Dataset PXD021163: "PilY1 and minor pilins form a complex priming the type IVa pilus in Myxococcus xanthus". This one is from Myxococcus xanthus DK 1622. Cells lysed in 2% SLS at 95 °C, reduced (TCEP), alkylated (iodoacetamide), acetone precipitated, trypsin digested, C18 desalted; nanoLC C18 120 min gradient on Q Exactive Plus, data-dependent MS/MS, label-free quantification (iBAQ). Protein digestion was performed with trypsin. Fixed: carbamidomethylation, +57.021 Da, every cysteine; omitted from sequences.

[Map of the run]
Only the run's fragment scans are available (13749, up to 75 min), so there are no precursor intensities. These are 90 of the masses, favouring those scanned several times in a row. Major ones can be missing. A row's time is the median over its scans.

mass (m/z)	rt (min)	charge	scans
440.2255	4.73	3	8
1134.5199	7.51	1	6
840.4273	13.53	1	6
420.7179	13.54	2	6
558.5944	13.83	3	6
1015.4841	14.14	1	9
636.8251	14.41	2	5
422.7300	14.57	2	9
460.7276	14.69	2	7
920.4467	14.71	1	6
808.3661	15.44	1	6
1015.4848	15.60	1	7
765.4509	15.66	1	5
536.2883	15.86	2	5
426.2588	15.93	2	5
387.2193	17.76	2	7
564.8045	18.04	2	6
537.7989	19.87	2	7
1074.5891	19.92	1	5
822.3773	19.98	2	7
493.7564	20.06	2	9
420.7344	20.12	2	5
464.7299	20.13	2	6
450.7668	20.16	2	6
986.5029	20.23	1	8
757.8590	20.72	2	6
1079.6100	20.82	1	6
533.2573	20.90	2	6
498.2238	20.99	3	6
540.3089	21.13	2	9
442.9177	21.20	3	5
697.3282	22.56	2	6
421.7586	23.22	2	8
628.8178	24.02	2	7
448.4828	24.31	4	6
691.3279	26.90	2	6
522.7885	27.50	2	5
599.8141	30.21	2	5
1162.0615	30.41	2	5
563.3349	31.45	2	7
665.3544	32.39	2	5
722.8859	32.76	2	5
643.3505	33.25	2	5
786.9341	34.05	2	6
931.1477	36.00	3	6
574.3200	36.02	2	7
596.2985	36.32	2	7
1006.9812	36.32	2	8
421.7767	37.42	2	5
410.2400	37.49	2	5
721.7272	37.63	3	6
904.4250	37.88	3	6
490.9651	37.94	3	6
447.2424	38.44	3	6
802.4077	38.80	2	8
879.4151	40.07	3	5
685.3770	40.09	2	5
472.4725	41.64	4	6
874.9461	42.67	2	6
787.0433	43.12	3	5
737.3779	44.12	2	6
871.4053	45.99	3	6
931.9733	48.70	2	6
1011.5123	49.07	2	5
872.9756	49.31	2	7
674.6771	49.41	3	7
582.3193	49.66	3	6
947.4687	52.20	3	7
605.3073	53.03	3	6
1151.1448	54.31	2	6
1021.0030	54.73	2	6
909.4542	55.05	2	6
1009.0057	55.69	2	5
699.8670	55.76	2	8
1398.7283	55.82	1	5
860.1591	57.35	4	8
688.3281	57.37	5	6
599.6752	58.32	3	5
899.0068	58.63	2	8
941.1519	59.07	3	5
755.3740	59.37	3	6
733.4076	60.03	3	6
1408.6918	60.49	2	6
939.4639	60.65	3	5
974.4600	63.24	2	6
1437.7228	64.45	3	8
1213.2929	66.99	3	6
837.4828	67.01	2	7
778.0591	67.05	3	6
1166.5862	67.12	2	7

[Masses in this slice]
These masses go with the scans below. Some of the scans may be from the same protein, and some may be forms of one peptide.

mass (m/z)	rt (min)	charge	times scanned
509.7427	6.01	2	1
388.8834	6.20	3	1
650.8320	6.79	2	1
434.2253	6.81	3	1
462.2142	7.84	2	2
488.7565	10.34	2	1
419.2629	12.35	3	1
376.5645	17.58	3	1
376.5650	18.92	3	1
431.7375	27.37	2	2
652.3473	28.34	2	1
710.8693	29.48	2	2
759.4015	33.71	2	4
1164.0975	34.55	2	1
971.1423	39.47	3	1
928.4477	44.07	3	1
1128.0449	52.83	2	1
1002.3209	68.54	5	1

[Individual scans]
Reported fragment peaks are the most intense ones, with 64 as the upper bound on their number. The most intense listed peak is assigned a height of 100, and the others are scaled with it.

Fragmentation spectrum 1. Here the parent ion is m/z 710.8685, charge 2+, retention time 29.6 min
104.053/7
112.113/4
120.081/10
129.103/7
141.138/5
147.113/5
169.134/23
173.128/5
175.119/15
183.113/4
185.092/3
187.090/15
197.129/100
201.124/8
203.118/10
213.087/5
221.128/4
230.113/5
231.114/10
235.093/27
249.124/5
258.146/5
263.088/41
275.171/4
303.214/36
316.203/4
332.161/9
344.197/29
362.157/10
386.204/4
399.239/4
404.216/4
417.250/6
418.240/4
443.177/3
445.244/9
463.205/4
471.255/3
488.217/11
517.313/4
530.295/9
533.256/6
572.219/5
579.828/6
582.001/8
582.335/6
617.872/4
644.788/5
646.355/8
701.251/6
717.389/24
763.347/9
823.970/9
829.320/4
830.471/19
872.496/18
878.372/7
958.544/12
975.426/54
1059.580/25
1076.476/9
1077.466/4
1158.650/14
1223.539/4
Putative IDs: {"MMVTQLAEVDKR": "very high"}
From: Uncharacterized protein (MXAN_0572, Q1DET2)
Identified fragments:
  175.119 y1
  303.214 y2
  418.240 y3
  517.313 y4
  646.355 y5
  717.389 y6
  830.471 y7
  1059.580 y9
  530.295 y9++
  1158.650 y10
  579.828 y10++
  263.088 b2
  362.157 b3
  463.205 b4
  471.255 y8-NH3++
  235.093 a2
  332.161 int MVT
  104.053 immonium M

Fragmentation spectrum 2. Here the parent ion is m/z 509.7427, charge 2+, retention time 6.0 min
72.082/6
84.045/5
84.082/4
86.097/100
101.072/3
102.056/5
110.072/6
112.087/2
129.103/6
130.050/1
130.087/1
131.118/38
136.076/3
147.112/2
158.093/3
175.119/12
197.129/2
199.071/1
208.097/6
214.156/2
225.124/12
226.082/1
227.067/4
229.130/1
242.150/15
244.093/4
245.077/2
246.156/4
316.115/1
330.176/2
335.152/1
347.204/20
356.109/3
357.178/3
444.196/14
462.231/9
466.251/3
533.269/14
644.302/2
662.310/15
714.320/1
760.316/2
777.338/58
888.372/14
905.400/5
Putative IDs: {"LQDEADTAR": "very high"}
From: Uncharacterized protein (MXAN_1263, Q1DCV3)
Identified fragments:
  175.119 y1
  246.156 y2
  347.204 y3
  462.231 y4
  533.269 y5
  662.310 y6
  777.338 y7
  905.400 y8
  242.150 b2
  357.178 b3
  158.093 y1-NH3
  229.130 y2-NH3
  330.176 y3-NH3
  644.302 y6-H2O
  760.316 y7-NH3
  888.372 y8-NH3
  444.196 y8-H2O++
  225.124 b2-NH3
  214.156 a2
  227.067 int DE-H2O
  244.093 int QD
  245.077 int DE
  316.115 int DEA
  84.045 immonium E-H2O
  86.097 immonium L/I
  101.072 immonium Q
  102.056 immonium E
  112.087 immonium R-NH3

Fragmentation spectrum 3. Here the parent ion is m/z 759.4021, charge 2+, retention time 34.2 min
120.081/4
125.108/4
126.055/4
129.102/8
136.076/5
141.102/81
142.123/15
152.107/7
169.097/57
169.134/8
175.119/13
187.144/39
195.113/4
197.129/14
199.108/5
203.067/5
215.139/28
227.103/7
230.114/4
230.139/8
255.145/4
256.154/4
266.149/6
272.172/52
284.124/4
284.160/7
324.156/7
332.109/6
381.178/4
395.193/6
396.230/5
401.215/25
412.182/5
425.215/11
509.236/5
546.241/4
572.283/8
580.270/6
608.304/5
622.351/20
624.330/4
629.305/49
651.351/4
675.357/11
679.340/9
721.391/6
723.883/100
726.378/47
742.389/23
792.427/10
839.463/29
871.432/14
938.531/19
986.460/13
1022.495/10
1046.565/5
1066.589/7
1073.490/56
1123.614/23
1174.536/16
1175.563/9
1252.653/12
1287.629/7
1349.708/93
Putative IDs: {"APPEGQVLPLDEPR": "very high"}
From: Uncharacterized protein (MXAN_0572, Q1DET2)
Identified fragments:
  175.119 y1
  272.172 y2
  401.215 y3
  726.378 y6
  839.463 y7
  938.531 y8
  1066.589 y9
  1123.614 y10
  1252.653 y11
  1349.708 y12
  675.357 y12++
  723.883 y13++
  169.097 b2
  266.149 b3
  395.193 b4
  580.270 b6
  679.340 b7
  792.427 b8
  255.145 y2-NH3
  141.102 a2
  651.351 a7
  195.113 int PP
  199.108 int PE-CO
  227.103 int PE
  284.124 int PEG
  324.156 int PPE
  381.178 int PPEG
  412.182 int PEGQ
  509.236 int PPEGQ
  608.304 int PPEGQV

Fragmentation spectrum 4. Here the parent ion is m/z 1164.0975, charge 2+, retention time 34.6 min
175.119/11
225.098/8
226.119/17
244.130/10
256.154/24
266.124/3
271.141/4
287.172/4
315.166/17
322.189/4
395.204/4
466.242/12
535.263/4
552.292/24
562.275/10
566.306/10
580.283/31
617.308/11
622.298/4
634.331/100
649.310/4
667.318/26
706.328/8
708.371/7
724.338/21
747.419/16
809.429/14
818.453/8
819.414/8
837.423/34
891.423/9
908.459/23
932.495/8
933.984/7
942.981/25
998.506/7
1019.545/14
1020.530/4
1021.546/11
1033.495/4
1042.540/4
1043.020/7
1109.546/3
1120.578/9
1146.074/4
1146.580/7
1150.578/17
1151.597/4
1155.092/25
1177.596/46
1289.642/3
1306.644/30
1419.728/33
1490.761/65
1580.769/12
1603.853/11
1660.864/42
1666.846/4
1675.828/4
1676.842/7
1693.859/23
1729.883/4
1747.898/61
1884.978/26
Putative IDs: {"ATAAQHSGIALEGTSNALPAGSFR": "high"}
From: OmpA domain protein (MXAN_2090, Q1DAK4)
Identified fragments:
  175.119 y1
  322.189 y2
  466.242 y4
  634.331 y6
  747.419 y7
  818.453 y8
  932.495 y9
  1120.578 y11
  1177.596 y12
  1306.644 y13
  1419.728 y14
  1490.761 y15
  1603.853 y16
  1660.864 y17
  1747.898 y18
  1884.978 y19
  942.981 y19++
  1042.540 y21++
  244.130 b3
  315.166 b4
  580.283 b6
  667.318 b7
  724.338 b8
  837.423 b9
  908.459 b10
  1021.546 b11
  1150.578 b12
  1580.769 b17
  1693.859 b18
  617.308 y6-NH3
  1729.883 y18-H2O
  933.984 y19-H2O++
  998.506 y20-NH3++
  226.119 b3-H2O
  562.275 b6-H2O
  649.310 b7-H2O
  706.328 b8-H2O
  819.414 b9-H2O
  891.423 b10-NH3
  1675.828 b18-H2O
  1676.842 b18-NH3
  287.172 a4
  552.292 a6
  809.429 a9
  1155.092 parent-H2O++
  225.098 int HS
  266.124 int QH
  271.141 int AAQ
  395.204 int HSGI

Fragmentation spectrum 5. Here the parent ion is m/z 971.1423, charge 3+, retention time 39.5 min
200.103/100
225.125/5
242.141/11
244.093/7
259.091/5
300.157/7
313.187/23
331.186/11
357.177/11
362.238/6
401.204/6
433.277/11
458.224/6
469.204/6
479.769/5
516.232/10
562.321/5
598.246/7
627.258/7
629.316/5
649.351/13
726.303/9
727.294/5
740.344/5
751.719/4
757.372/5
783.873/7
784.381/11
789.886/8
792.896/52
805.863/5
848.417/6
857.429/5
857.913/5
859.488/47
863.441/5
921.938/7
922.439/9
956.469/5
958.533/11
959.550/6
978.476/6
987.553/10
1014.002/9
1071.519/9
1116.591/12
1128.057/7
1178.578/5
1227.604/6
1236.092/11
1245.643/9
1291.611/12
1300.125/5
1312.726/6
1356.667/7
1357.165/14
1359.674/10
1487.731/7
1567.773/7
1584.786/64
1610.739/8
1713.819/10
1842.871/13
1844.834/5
Putative IDs: {"AQLQDTLDAIEEPGANEEQPLSEASKK": "very high"}
From: Uncharacterized protein (MXAN_0572, Q1DET2)
Identified fragments:
  362.238 y3
  433.277 y4
  562.321 y5
  649.351 y6
  859.488 y8
  987.553 y9
  1116.591 y10
  1245.643 y11
  1359.674 y12
  1487.731 y14
  1584.786 y15
  792.896 y15++
  1713.819 y16
  1842.871 y17
  921.938 y17++
  978.476 y18++
  1014.002 y19++
  1071.519 y20++
  1128.057 y21++
  1178.578 y22++
  1236.092 y23++
  1300.125 y24++
  1356.667 y25++
  200.103 b2
  313.187 b3
  956.469 b9
  1567.773 y15-NH3
  784.381 y15-NH3++
  848.417 y16-H2O++
  1291.611 y24-NH3++
  244.093 int QD
  259.091 int EE
  300.157 int LDA
  357.177 int LQD
  401.204 int TLDA
  458.224 int LQDT
  469.204 int PGANE
  598.246 int PGANEE
  922.439 y17++ isotope
  1357.165 y25++ isotope

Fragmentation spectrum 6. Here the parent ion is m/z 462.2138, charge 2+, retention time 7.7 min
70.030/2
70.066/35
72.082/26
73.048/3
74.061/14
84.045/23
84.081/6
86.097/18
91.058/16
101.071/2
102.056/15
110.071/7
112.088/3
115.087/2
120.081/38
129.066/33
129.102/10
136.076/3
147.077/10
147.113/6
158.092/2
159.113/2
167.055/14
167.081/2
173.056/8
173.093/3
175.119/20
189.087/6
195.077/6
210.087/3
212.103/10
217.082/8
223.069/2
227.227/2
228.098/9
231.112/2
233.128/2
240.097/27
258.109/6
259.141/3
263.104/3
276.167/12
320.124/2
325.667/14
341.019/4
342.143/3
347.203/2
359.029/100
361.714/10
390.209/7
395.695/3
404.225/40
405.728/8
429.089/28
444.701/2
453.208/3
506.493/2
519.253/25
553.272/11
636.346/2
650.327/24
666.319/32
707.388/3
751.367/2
Putative IDs: {"EQFDGATR": "very high"}
From: Uncharacterized protein (MXAN_1263, Q1DCV3)
Identified fragments:
  175.119 y1
  276.167 y2
  347.203 y3
  404.225 y4
  519.253 y5
  666.319 y6
  258.109 b2
  158.092 y1-NH3
  259.141 y2-NH3
  240.097 b2-H2O
  102.056 a1
  453.208 parent-H2O++
  320.124 int FDG
  74.061 immonium T
  84.045 immonium E-H2O
  101.071 immonium Q
  112.088 immonium R-NH3
  120.081 immonium F

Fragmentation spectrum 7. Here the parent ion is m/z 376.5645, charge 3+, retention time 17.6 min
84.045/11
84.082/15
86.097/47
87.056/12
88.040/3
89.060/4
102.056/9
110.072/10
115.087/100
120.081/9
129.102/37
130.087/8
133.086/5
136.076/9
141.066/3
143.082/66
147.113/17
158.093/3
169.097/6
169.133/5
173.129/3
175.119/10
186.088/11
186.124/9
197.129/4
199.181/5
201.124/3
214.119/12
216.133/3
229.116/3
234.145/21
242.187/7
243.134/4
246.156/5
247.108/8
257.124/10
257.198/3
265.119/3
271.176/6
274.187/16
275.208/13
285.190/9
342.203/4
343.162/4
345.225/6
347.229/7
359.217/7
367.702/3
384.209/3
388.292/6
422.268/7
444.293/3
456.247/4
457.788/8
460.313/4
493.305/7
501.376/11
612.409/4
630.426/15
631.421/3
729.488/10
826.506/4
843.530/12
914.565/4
Putative IDs: {"AAAANVELLKK": "very high"}
From: Uncharacterized protein (MXAN_0572, Q1DET2)
Identified fragments:
  147.113 y1
  275.208 y2
  388.292 y3
  501.376 y4
  630.426 y5
  729.488 y6
  843.530 y7
  422.268 y7++
  914.565 y8
  457.788 y8++
  493.305 y9++
  143.082 b2
  214.119 b3
  129.102 y1-H2O
  130.087 y1-NH3
  257.198 y2-H2O
  612.409 y5-H2O
  826.506 y7-NH3
  115.087 a2
  186.124 a3
  158.093 int AN-CO
  186.088 int AN
  242.187 int LK
  243.134 int EL
  257.124 int AAN
  342.203 int VEL
  343.162 int NVE
  456.247 int NVEL
  84.045 immonium E-H2O
  84.082 immonium K-NH3
  86.097 immonium L/I
  87.056 immonium N
  102.056 immonium E

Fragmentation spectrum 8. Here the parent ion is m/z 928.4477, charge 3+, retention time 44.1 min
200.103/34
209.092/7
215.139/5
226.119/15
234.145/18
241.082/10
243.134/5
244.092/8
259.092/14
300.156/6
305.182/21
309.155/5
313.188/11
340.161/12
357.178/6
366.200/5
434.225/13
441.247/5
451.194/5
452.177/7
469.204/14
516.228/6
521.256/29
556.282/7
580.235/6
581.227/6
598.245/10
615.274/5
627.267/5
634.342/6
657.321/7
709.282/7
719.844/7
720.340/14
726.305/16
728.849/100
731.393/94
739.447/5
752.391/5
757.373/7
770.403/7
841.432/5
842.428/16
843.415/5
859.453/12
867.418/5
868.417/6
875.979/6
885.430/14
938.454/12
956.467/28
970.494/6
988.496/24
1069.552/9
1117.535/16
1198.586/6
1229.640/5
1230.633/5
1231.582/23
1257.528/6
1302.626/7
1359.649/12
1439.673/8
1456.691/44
Relative to scan 5, this peptide measures about 128.08 Da lighter. The peaks in common include that scan's b2, b3 and b9. Shifted by that mass: that scan's y6 to 521.256 (y5 here), y8 to 731.393 (y7 here), y9 to 859.453 (y8 here), y10 to 988.496 (y9 here), y11 to 1117.535 (y10 here).
Putative IDs: {"AQLQDTLDAIEEPGANEEQPLSEASK": "very high"}
From: Uncharacterized protein (MXAN_0572, Q1DET2)
Identified fragments:
  234.145 y2
  305.182 y3
  434.225 y4
  521.256 y5
  634.342 y6
  731.393 y7
  366.200 y7++
  859.453 y8
  988.496 y9
  1117.535 y10
  1231.582 y11
  1302.626 y12
  1359.649 y13
  1456.691 y14
  728.849 y14++
  200.103 b2
  313.188 b3
  441.247 b4
  657.321 b6
  770.403 b7
  885.430 b8
  956.467 b9
  1069.552 b10
  1198.586 b11
  842.428 y8-NH3
  970.494 y9-H2O
  1439.673 y14-NH3
  719.844 y14-H2O++
  720.340 y14-NH3++
  752.391 b7-H2O
  867.418 b8-H2O
  938.454 b9-H2O
  215.139 int TL
  226.119 int QP
  241.082 int EE-H2O
  243.134 int IE
  244.092 int QD
  259.092 int EE
  300.156 int LDA
  340.161 int PGAN
  357.178 int LQD
  469.204 int PGANE
  598.245 int PGANEE

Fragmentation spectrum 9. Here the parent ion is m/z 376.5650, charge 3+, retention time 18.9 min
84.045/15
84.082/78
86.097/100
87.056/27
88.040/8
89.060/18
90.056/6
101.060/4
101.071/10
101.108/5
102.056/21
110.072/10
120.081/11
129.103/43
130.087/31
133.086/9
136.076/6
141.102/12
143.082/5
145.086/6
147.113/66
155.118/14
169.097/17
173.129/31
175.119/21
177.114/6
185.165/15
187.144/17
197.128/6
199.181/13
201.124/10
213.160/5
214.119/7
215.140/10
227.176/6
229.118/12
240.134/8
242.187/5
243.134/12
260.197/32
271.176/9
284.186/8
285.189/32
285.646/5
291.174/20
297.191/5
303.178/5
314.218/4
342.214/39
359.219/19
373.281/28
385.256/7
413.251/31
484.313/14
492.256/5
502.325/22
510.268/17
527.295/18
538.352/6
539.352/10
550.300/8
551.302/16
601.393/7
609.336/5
Putative IDs: {"KAAAANVELLK": "very high"}
From: Uncharacterized protein (MXAN_0572, Q1DET2)
Identified fragments:
  147.113 y1
  260.197 y2
  373.281 y3
  187.144 y3++
  502.325 y4
  601.393 y5
  271.176 b3
  342.214 b4
  413.251 b5
  527.295 b6
  129.103 y1-H2O
  130.087 y1-NH3
  242.187 y2-H2O
  484.313 y4-H2O
  510.268 b6-NH3
  609.336 b7-NH3
  101.108 a1
  314.218 a4
  385.256 a5
  143.082 int AA
  199.181 int LL-CO
  201.124 int VE-CO
  214.119 int NV
  215.140 int EL-CO
  227.176 int LL
  229.118 int VE
  243.134 int EL
  84.045 immonium E-H2O
  84.082 immonium K-NH3
  86.097 immonium L/I
  87.056 immonium N
  102.056 immonium E

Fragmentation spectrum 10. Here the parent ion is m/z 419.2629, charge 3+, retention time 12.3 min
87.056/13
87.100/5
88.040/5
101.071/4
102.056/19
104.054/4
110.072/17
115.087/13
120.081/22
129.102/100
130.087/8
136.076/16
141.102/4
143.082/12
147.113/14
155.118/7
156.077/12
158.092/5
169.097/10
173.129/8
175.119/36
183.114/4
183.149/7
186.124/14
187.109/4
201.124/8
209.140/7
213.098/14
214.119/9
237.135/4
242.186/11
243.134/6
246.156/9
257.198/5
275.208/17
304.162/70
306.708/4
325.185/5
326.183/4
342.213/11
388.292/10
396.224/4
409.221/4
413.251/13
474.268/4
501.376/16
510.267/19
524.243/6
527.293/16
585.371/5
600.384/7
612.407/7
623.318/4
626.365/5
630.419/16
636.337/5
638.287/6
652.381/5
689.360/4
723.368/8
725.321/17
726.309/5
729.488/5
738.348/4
Compared with scan 9, this peptide measures about 128.09 Da heavier. Recurring here: that scan's b4, b5, b6 and y1. Moved by the same mass: that scan's y2 to 388.292 (y3 here), y3 to 501.376 (y4 here), y4 to 630.419 (y5 here), y5 to 729.488 (y6 here).
Putative IDs: {"KAAAANVELLKK": "very high"}
From: Uncharacterized protein (MXAN_0572, Q1DET2)
Identified fragments:
  147.113 y1
  275.208 y2
  388.292 y3
  501.376 y4
  630.419 y5
  729.488 y6
  342.213 b4
  413.251 b5
  527.293 b6
  626.365 b7
  129.102 y1-H2O
  130.087 y1-NH3
  257.198 y2-H2O
  612.407 y5-H2O
  306.708 y5-H2O++
  183.114 b2-NH3
  325.185 b4-NH3
  396.224 b5-NH3
  510.267 b6-NH3
  214.119 int AAA
  87.056 immonium N
  102.056 immonium E

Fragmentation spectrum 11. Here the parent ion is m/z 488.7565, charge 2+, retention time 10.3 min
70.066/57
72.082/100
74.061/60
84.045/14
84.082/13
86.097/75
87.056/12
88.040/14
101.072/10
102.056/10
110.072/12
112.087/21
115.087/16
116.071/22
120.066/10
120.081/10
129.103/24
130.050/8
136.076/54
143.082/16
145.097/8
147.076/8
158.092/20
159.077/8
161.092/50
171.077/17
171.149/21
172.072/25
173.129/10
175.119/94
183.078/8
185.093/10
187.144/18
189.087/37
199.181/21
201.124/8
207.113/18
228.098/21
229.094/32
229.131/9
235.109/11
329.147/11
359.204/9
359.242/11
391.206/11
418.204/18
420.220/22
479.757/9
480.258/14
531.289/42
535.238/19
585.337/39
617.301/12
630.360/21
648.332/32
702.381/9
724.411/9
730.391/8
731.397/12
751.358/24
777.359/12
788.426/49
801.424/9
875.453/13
Putative IDs: {"TSGTVLQDR": "very high"}
From: Deoxynucleoside kinase family protein (MXAN_3331, Q1D743)
Identified fragments:
  175.119 y1
  418.204 y3
  531.289 y4
  630.360 y5
  731.397 y6
  788.426 y7
  875.453 y8
  189.087 b2
  158.092 y1-NH3
  171.077 b2-H2O
  228.098 b3-H2O
  329.147 b4-H2O
  74.061 a1
  161.092 a2
  479.757 parent-H2O++
  159.077 int GT
  173.129 int TV-CO
  201.124 int TV
  72.082 immonium V
  84.045 immonium Q-NH3
  86.097 immonium L/I
  88.040 immonium D
  101.072 immonium Q
  112.087 immonium R-NH3

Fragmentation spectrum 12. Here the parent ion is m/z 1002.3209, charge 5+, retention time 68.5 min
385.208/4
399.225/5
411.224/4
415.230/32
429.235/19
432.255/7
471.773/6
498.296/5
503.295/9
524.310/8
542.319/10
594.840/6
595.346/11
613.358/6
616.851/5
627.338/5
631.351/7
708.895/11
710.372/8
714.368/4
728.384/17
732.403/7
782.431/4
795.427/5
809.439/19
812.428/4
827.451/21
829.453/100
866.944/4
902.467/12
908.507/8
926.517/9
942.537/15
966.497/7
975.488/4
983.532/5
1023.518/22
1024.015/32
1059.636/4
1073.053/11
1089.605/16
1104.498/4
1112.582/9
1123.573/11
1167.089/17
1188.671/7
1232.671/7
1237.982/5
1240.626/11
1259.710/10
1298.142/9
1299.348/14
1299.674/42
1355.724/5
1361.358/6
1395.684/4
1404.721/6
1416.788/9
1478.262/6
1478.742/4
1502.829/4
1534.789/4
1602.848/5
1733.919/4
Putative IDs: no confident match

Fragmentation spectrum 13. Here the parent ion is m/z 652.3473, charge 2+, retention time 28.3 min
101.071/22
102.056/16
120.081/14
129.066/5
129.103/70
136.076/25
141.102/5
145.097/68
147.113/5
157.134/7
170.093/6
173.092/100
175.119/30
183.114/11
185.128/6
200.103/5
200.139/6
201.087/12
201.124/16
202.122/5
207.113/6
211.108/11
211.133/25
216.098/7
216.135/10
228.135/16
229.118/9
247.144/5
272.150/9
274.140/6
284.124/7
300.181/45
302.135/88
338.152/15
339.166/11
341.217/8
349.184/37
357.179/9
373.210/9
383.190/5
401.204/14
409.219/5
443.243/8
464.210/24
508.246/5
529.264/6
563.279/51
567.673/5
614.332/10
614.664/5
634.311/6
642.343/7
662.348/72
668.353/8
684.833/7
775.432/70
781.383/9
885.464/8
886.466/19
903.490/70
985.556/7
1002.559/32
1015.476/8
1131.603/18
Putative IDs: {"TAEVQLVVDSSR": "very high"}
From: Sodium ABC transporter, permease protein (MXAN_6826, Q1CXD0)
Identified fragments:
  175.119 y1
  349.184 y3
  464.210 y4
  563.279 y5
  662.348 y6
  775.432 y7
  903.490 y8
  1002.559 y9
  1131.603 y10
  173.092 b2
  302.135 b3
  401.204 b4
  529.264 b5
  642.343 b6
  886.466 y8-NH3
  443.243 y8-H2O++
  284.124 b3-H2O
  383.190 b4-H2O
  145.097 a2
  274.140 a3
  373.210 a4
  200.139 int VQ-CO
  201.087 int AE
  201.124 int EV-CO
  211.108 int EV-H2O
  228.135 int VQ
  229.118 int EV
  339.166 int EVQ-H2O
  341.217 int VQL
  357.179 int EVQ
  101.071 immonium Q
  102.056 immonium E

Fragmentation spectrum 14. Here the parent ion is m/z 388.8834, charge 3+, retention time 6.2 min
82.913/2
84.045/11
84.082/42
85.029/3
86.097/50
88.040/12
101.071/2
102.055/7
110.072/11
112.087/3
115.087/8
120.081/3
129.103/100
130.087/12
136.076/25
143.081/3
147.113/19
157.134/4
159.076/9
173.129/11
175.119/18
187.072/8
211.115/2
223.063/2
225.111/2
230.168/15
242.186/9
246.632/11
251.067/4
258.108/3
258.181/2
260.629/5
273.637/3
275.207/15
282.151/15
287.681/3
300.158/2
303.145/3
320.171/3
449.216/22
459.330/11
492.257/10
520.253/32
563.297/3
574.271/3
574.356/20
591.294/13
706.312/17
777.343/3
Putative IDs: {"YREAADALKK": "very high"}
From: Uncharacterized protein (MXAN_1263, Q1DCV3)
Identified fragments:
  147.113 y1
  275.207 y2
  459.330 y4
  230.168 y4++
  574.356 y5
  287.681 y5++
  320.171 b2
  449.216 b3
  225.111 b3++
  520.253 b4
  260.629 b4++
  591.294 b5
  706.312 b6
  777.343 b7
  129.103 y1-H2O
  130.087 y1-NH3
  258.181 y2-NH3
  303.145 b2-NH3
  492.257 a4
  563.297 a5
  115.087 int AA-CO
  143.081 int AA
  159.076 int AD-CO
  187.072 int AD
  242.186 int LK
  258.108 int AAD
  300.158 int DAL
  84.045 immonium E-H2O
  84.082 immonium K-NH3
  86.097 immonium L/I
  88.040 immonium D
  102.055 immonium E
  112.087 immonium R-NH3
  136.076 immonium Y

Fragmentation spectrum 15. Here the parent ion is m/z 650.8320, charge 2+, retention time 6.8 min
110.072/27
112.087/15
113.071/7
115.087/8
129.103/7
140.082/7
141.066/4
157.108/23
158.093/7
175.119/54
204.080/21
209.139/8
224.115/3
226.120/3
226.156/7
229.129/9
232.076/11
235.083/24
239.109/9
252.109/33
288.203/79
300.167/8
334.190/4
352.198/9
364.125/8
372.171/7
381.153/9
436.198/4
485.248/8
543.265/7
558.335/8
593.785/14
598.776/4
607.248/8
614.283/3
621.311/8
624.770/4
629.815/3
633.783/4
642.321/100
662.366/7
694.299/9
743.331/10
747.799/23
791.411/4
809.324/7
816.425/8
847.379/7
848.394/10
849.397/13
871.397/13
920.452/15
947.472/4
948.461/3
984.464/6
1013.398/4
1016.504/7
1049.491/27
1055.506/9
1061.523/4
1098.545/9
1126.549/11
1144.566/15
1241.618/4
Putative IDs: {"RQAEEEQLAAR": "very high"}
From: Uncharacterized protein (MXAN_1263, Q1DCV3)
Identified fragments:
  175.119 y1
  558.335 y5
  816.425 y7
  1016.504 y9
  1144.566 y10
  485.248 b4
  614.283 b5
  743.331 b6
  372.171 b6++
  871.397 b7
  436.198 b7++
  984.464 b8
  1055.506 b9
  1126.549 b10
  157.108 y1-H2O
  158.093 y1-NH3
  229.129 y2-NH3
  300.167 y3-NH3
  642.321 parent-NH3++
  112.087 immonium R-NH3
Another precursor seems to contribute: NHEEEMKDLR (2+, m/z 650.80): b2 252.109, y2 288.203, b3 381.153, y5 662.366, y6 791.411, y7 920.452, b8 1013.398, y8 1049.491

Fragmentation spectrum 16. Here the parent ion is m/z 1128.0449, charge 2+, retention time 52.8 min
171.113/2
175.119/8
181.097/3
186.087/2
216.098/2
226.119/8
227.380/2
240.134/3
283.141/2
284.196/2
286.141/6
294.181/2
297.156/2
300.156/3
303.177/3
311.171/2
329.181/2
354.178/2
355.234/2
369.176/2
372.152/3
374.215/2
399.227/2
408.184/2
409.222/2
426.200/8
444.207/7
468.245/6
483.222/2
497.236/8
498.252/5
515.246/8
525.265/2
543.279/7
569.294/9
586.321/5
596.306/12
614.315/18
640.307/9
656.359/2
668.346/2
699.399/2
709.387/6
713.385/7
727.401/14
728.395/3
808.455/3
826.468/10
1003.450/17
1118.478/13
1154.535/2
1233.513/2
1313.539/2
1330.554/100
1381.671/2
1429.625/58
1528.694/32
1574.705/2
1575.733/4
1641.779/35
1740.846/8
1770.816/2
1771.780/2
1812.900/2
Putative IDs: {"AGSLDAVLVVPDDYAESYSAGR": "very high"}
From: Sodium ABC transporter, permease protein (MXAN_6826, Q1CXD0)
Identified fragments:
  175.119 y1
  303.177 y3
  640.307 y6
  1003.450 y9
  1118.478 y10
  1233.513 y11
  1330.554 y12
  1429.625 y13
  1528.694 y14
  1641.779 y15
  1740.846 y16
  216.098 b3
  329.181 b4
  444.207 b5
  515.246 b6
  614.315 b7
  727.401 b8
  826.468 b9
  1313.539 y12-NH3
  311.171 b4-H2O
  426.200 b5-H2O
  497.236 b6-H2O
  596.306 b7-H2O
  709.387 b8-H2O
  808.455 b9-H2O
  586.321 a7
  699.399 a8
  171.113 int AV
  284.196 int AVL
  286.141 int DAV
  300.156 int LDA
  399.227 int LDAV

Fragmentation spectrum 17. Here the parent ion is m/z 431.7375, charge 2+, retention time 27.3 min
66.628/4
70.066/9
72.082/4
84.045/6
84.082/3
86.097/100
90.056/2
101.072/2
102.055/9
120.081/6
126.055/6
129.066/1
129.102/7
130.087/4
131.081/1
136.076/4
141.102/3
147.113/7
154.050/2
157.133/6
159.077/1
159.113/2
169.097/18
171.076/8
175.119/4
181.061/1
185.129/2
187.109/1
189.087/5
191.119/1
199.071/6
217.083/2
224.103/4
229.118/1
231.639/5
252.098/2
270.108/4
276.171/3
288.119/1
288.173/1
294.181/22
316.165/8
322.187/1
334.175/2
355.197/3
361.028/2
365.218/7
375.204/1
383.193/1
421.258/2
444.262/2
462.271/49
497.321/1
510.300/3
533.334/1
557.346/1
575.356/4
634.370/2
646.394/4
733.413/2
Putative IDs: {"ESALPAFK": "very high"}
From: Uncharacterized protein (MXAN_0572, Q1DET2)
Identified fragments:
  147.113 y1
  294.181 y2
  365.218 y3
  462.271 y4
  231.639 y4++
  575.356 y5
  646.394 y6
  217.083 b2
  288.119 b3
  129.102 y1-H2O
  130.087 y1-NH3
  276.171 y2-H2O
  444.262 y4-H2O
  199.071 b2-H2O
  270.108 b3-H2O
  383.193 b4-H2O
  102.055 a1
  189.087 a2
  131.081 int SA-CO
  141.102 int PA-CO
  157.133 int AL-CO
  159.077 int SA
  169.097 int PA
  185.129 int AL
  316.165 int PAF
  70.066 immonium P
  84.045 immonium E-H2O
  84.082 immonium K-NH3
  86.097 immonium L/I
  120.081 immonium F

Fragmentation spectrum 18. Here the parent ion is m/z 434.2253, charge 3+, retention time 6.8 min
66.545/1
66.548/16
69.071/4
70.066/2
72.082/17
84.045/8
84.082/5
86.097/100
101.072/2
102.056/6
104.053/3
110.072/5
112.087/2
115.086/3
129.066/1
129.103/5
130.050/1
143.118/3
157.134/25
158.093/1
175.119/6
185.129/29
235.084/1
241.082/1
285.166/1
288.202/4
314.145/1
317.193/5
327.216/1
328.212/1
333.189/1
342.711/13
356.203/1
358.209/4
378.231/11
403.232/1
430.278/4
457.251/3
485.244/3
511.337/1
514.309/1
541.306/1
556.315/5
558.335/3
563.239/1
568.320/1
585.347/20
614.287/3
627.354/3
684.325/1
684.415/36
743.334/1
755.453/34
The same neutral mass as scan 15, at another charge and at about the same time. The peaks in common include that scan's b4, b5, b6, y1 and y5.
Putative IDs: {"RQAEEEQLAAR": "very high"}
From: Uncharacterized protein (MXAN_1263, Q1DCV3)
Identified fragments:
  175.119 y1
  317.193 y3
  430.278 y4
  558.335 y5
  285.166 b2
  356.203 b3
  485.244 b4
  614.287 b5
  743.334 b6
  158.093 y1-NH3
  541.306 y5-NH3
  328.212 a3
  457.251 a4
  84.045 immonium E-H2O
  86.097 immonium L/I
  101.072 immonium Q
  102.056 immonium E
  112.087 immonium R-NH3
Another precursor seems to contribute: IAVARPGGK (2+, m/z 434.77): b2 185.129, y4 358.209, b5 511.337, y5 514.309, y6 585.347, y7 684.415, y8 755.453

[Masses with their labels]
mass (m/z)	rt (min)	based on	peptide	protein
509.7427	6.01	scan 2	LQDEADTAR	Uncharacterized protein (Q1DCV3)
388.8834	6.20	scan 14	YREAADALKK	Uncharacterized protein (Q1DCV3)
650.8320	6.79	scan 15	RQAEEEQLAAR	Uncharacterized protein (Q1DCV3)
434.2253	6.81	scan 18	RQAEEEQLAAR	Uncharacterized protein (Q1DCV3)
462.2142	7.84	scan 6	EQFDGATR	Uncharacterized protein (Q1DCV3)
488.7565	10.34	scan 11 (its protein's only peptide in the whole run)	TSGTVLQDR	Deoxynucleoside kinase family protein (Q1D743) (rests on one peptide)
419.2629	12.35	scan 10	KAAAANVELLKK	Uncharacterized protein (Q1DET2)
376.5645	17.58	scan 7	AAAANVELLKK	Uncharacterized protein (Q1DET2)
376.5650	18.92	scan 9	KAAAANVELLK	Uncharacterized protein (Q1DET2)
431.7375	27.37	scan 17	ESALPAFK	Uncharacterized protein (Q1DET2)
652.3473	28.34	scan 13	TAEVQLVVDSSR	Sodium ABC transporter, permease protein (Q1CXD0)
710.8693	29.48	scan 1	MMVTQLAEVDKR	Uncharacterized protein (Q1DET2)
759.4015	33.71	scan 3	APPEGQVLPLDEPR	Uncharacterized protein (Q1DET2)
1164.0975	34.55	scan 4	ATAAQHSGIALEGTSNALPAGSFR	OmpA domain protein (Q1DAK4)
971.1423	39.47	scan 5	AQLQDTLDAIEEPGANEEQPLSEASKK	Uncharacterized protein (Q1DET2)
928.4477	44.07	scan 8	AQLQDTLDAIEEPGANEEQPLSEASK	Uncharacterized protein (Q1DET2)
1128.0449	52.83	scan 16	AGSLDAVLVVPDDYAESYSAGR	Sodium ABC transporter, permease protein (Q1CXD0)
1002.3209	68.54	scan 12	unlabelled	-

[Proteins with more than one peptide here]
- Scans 1, 3, 5, 7, 8, 9, 10 and 17: 8 peptides of Uncharacterized protein (MXAN_0572, Q1DET2). These scans cover residues 62-75, 84-91, 178-189 and 208-245 of its 276 residues.
- Scans 2, 6, 14, 15 and 18: 4 peptides of Uncharacterized protein (MXAN_1263, Q1DCV3). These scans cover residues 42-51, 128-147 and 201-208 of its 272 residues.
- Scans 13 and 16: 2 peptides of Sodium ABC transporter, permease protein (MXAN_6826, Q1CXD0). These scans cover residues 91-124 of its 390 residues.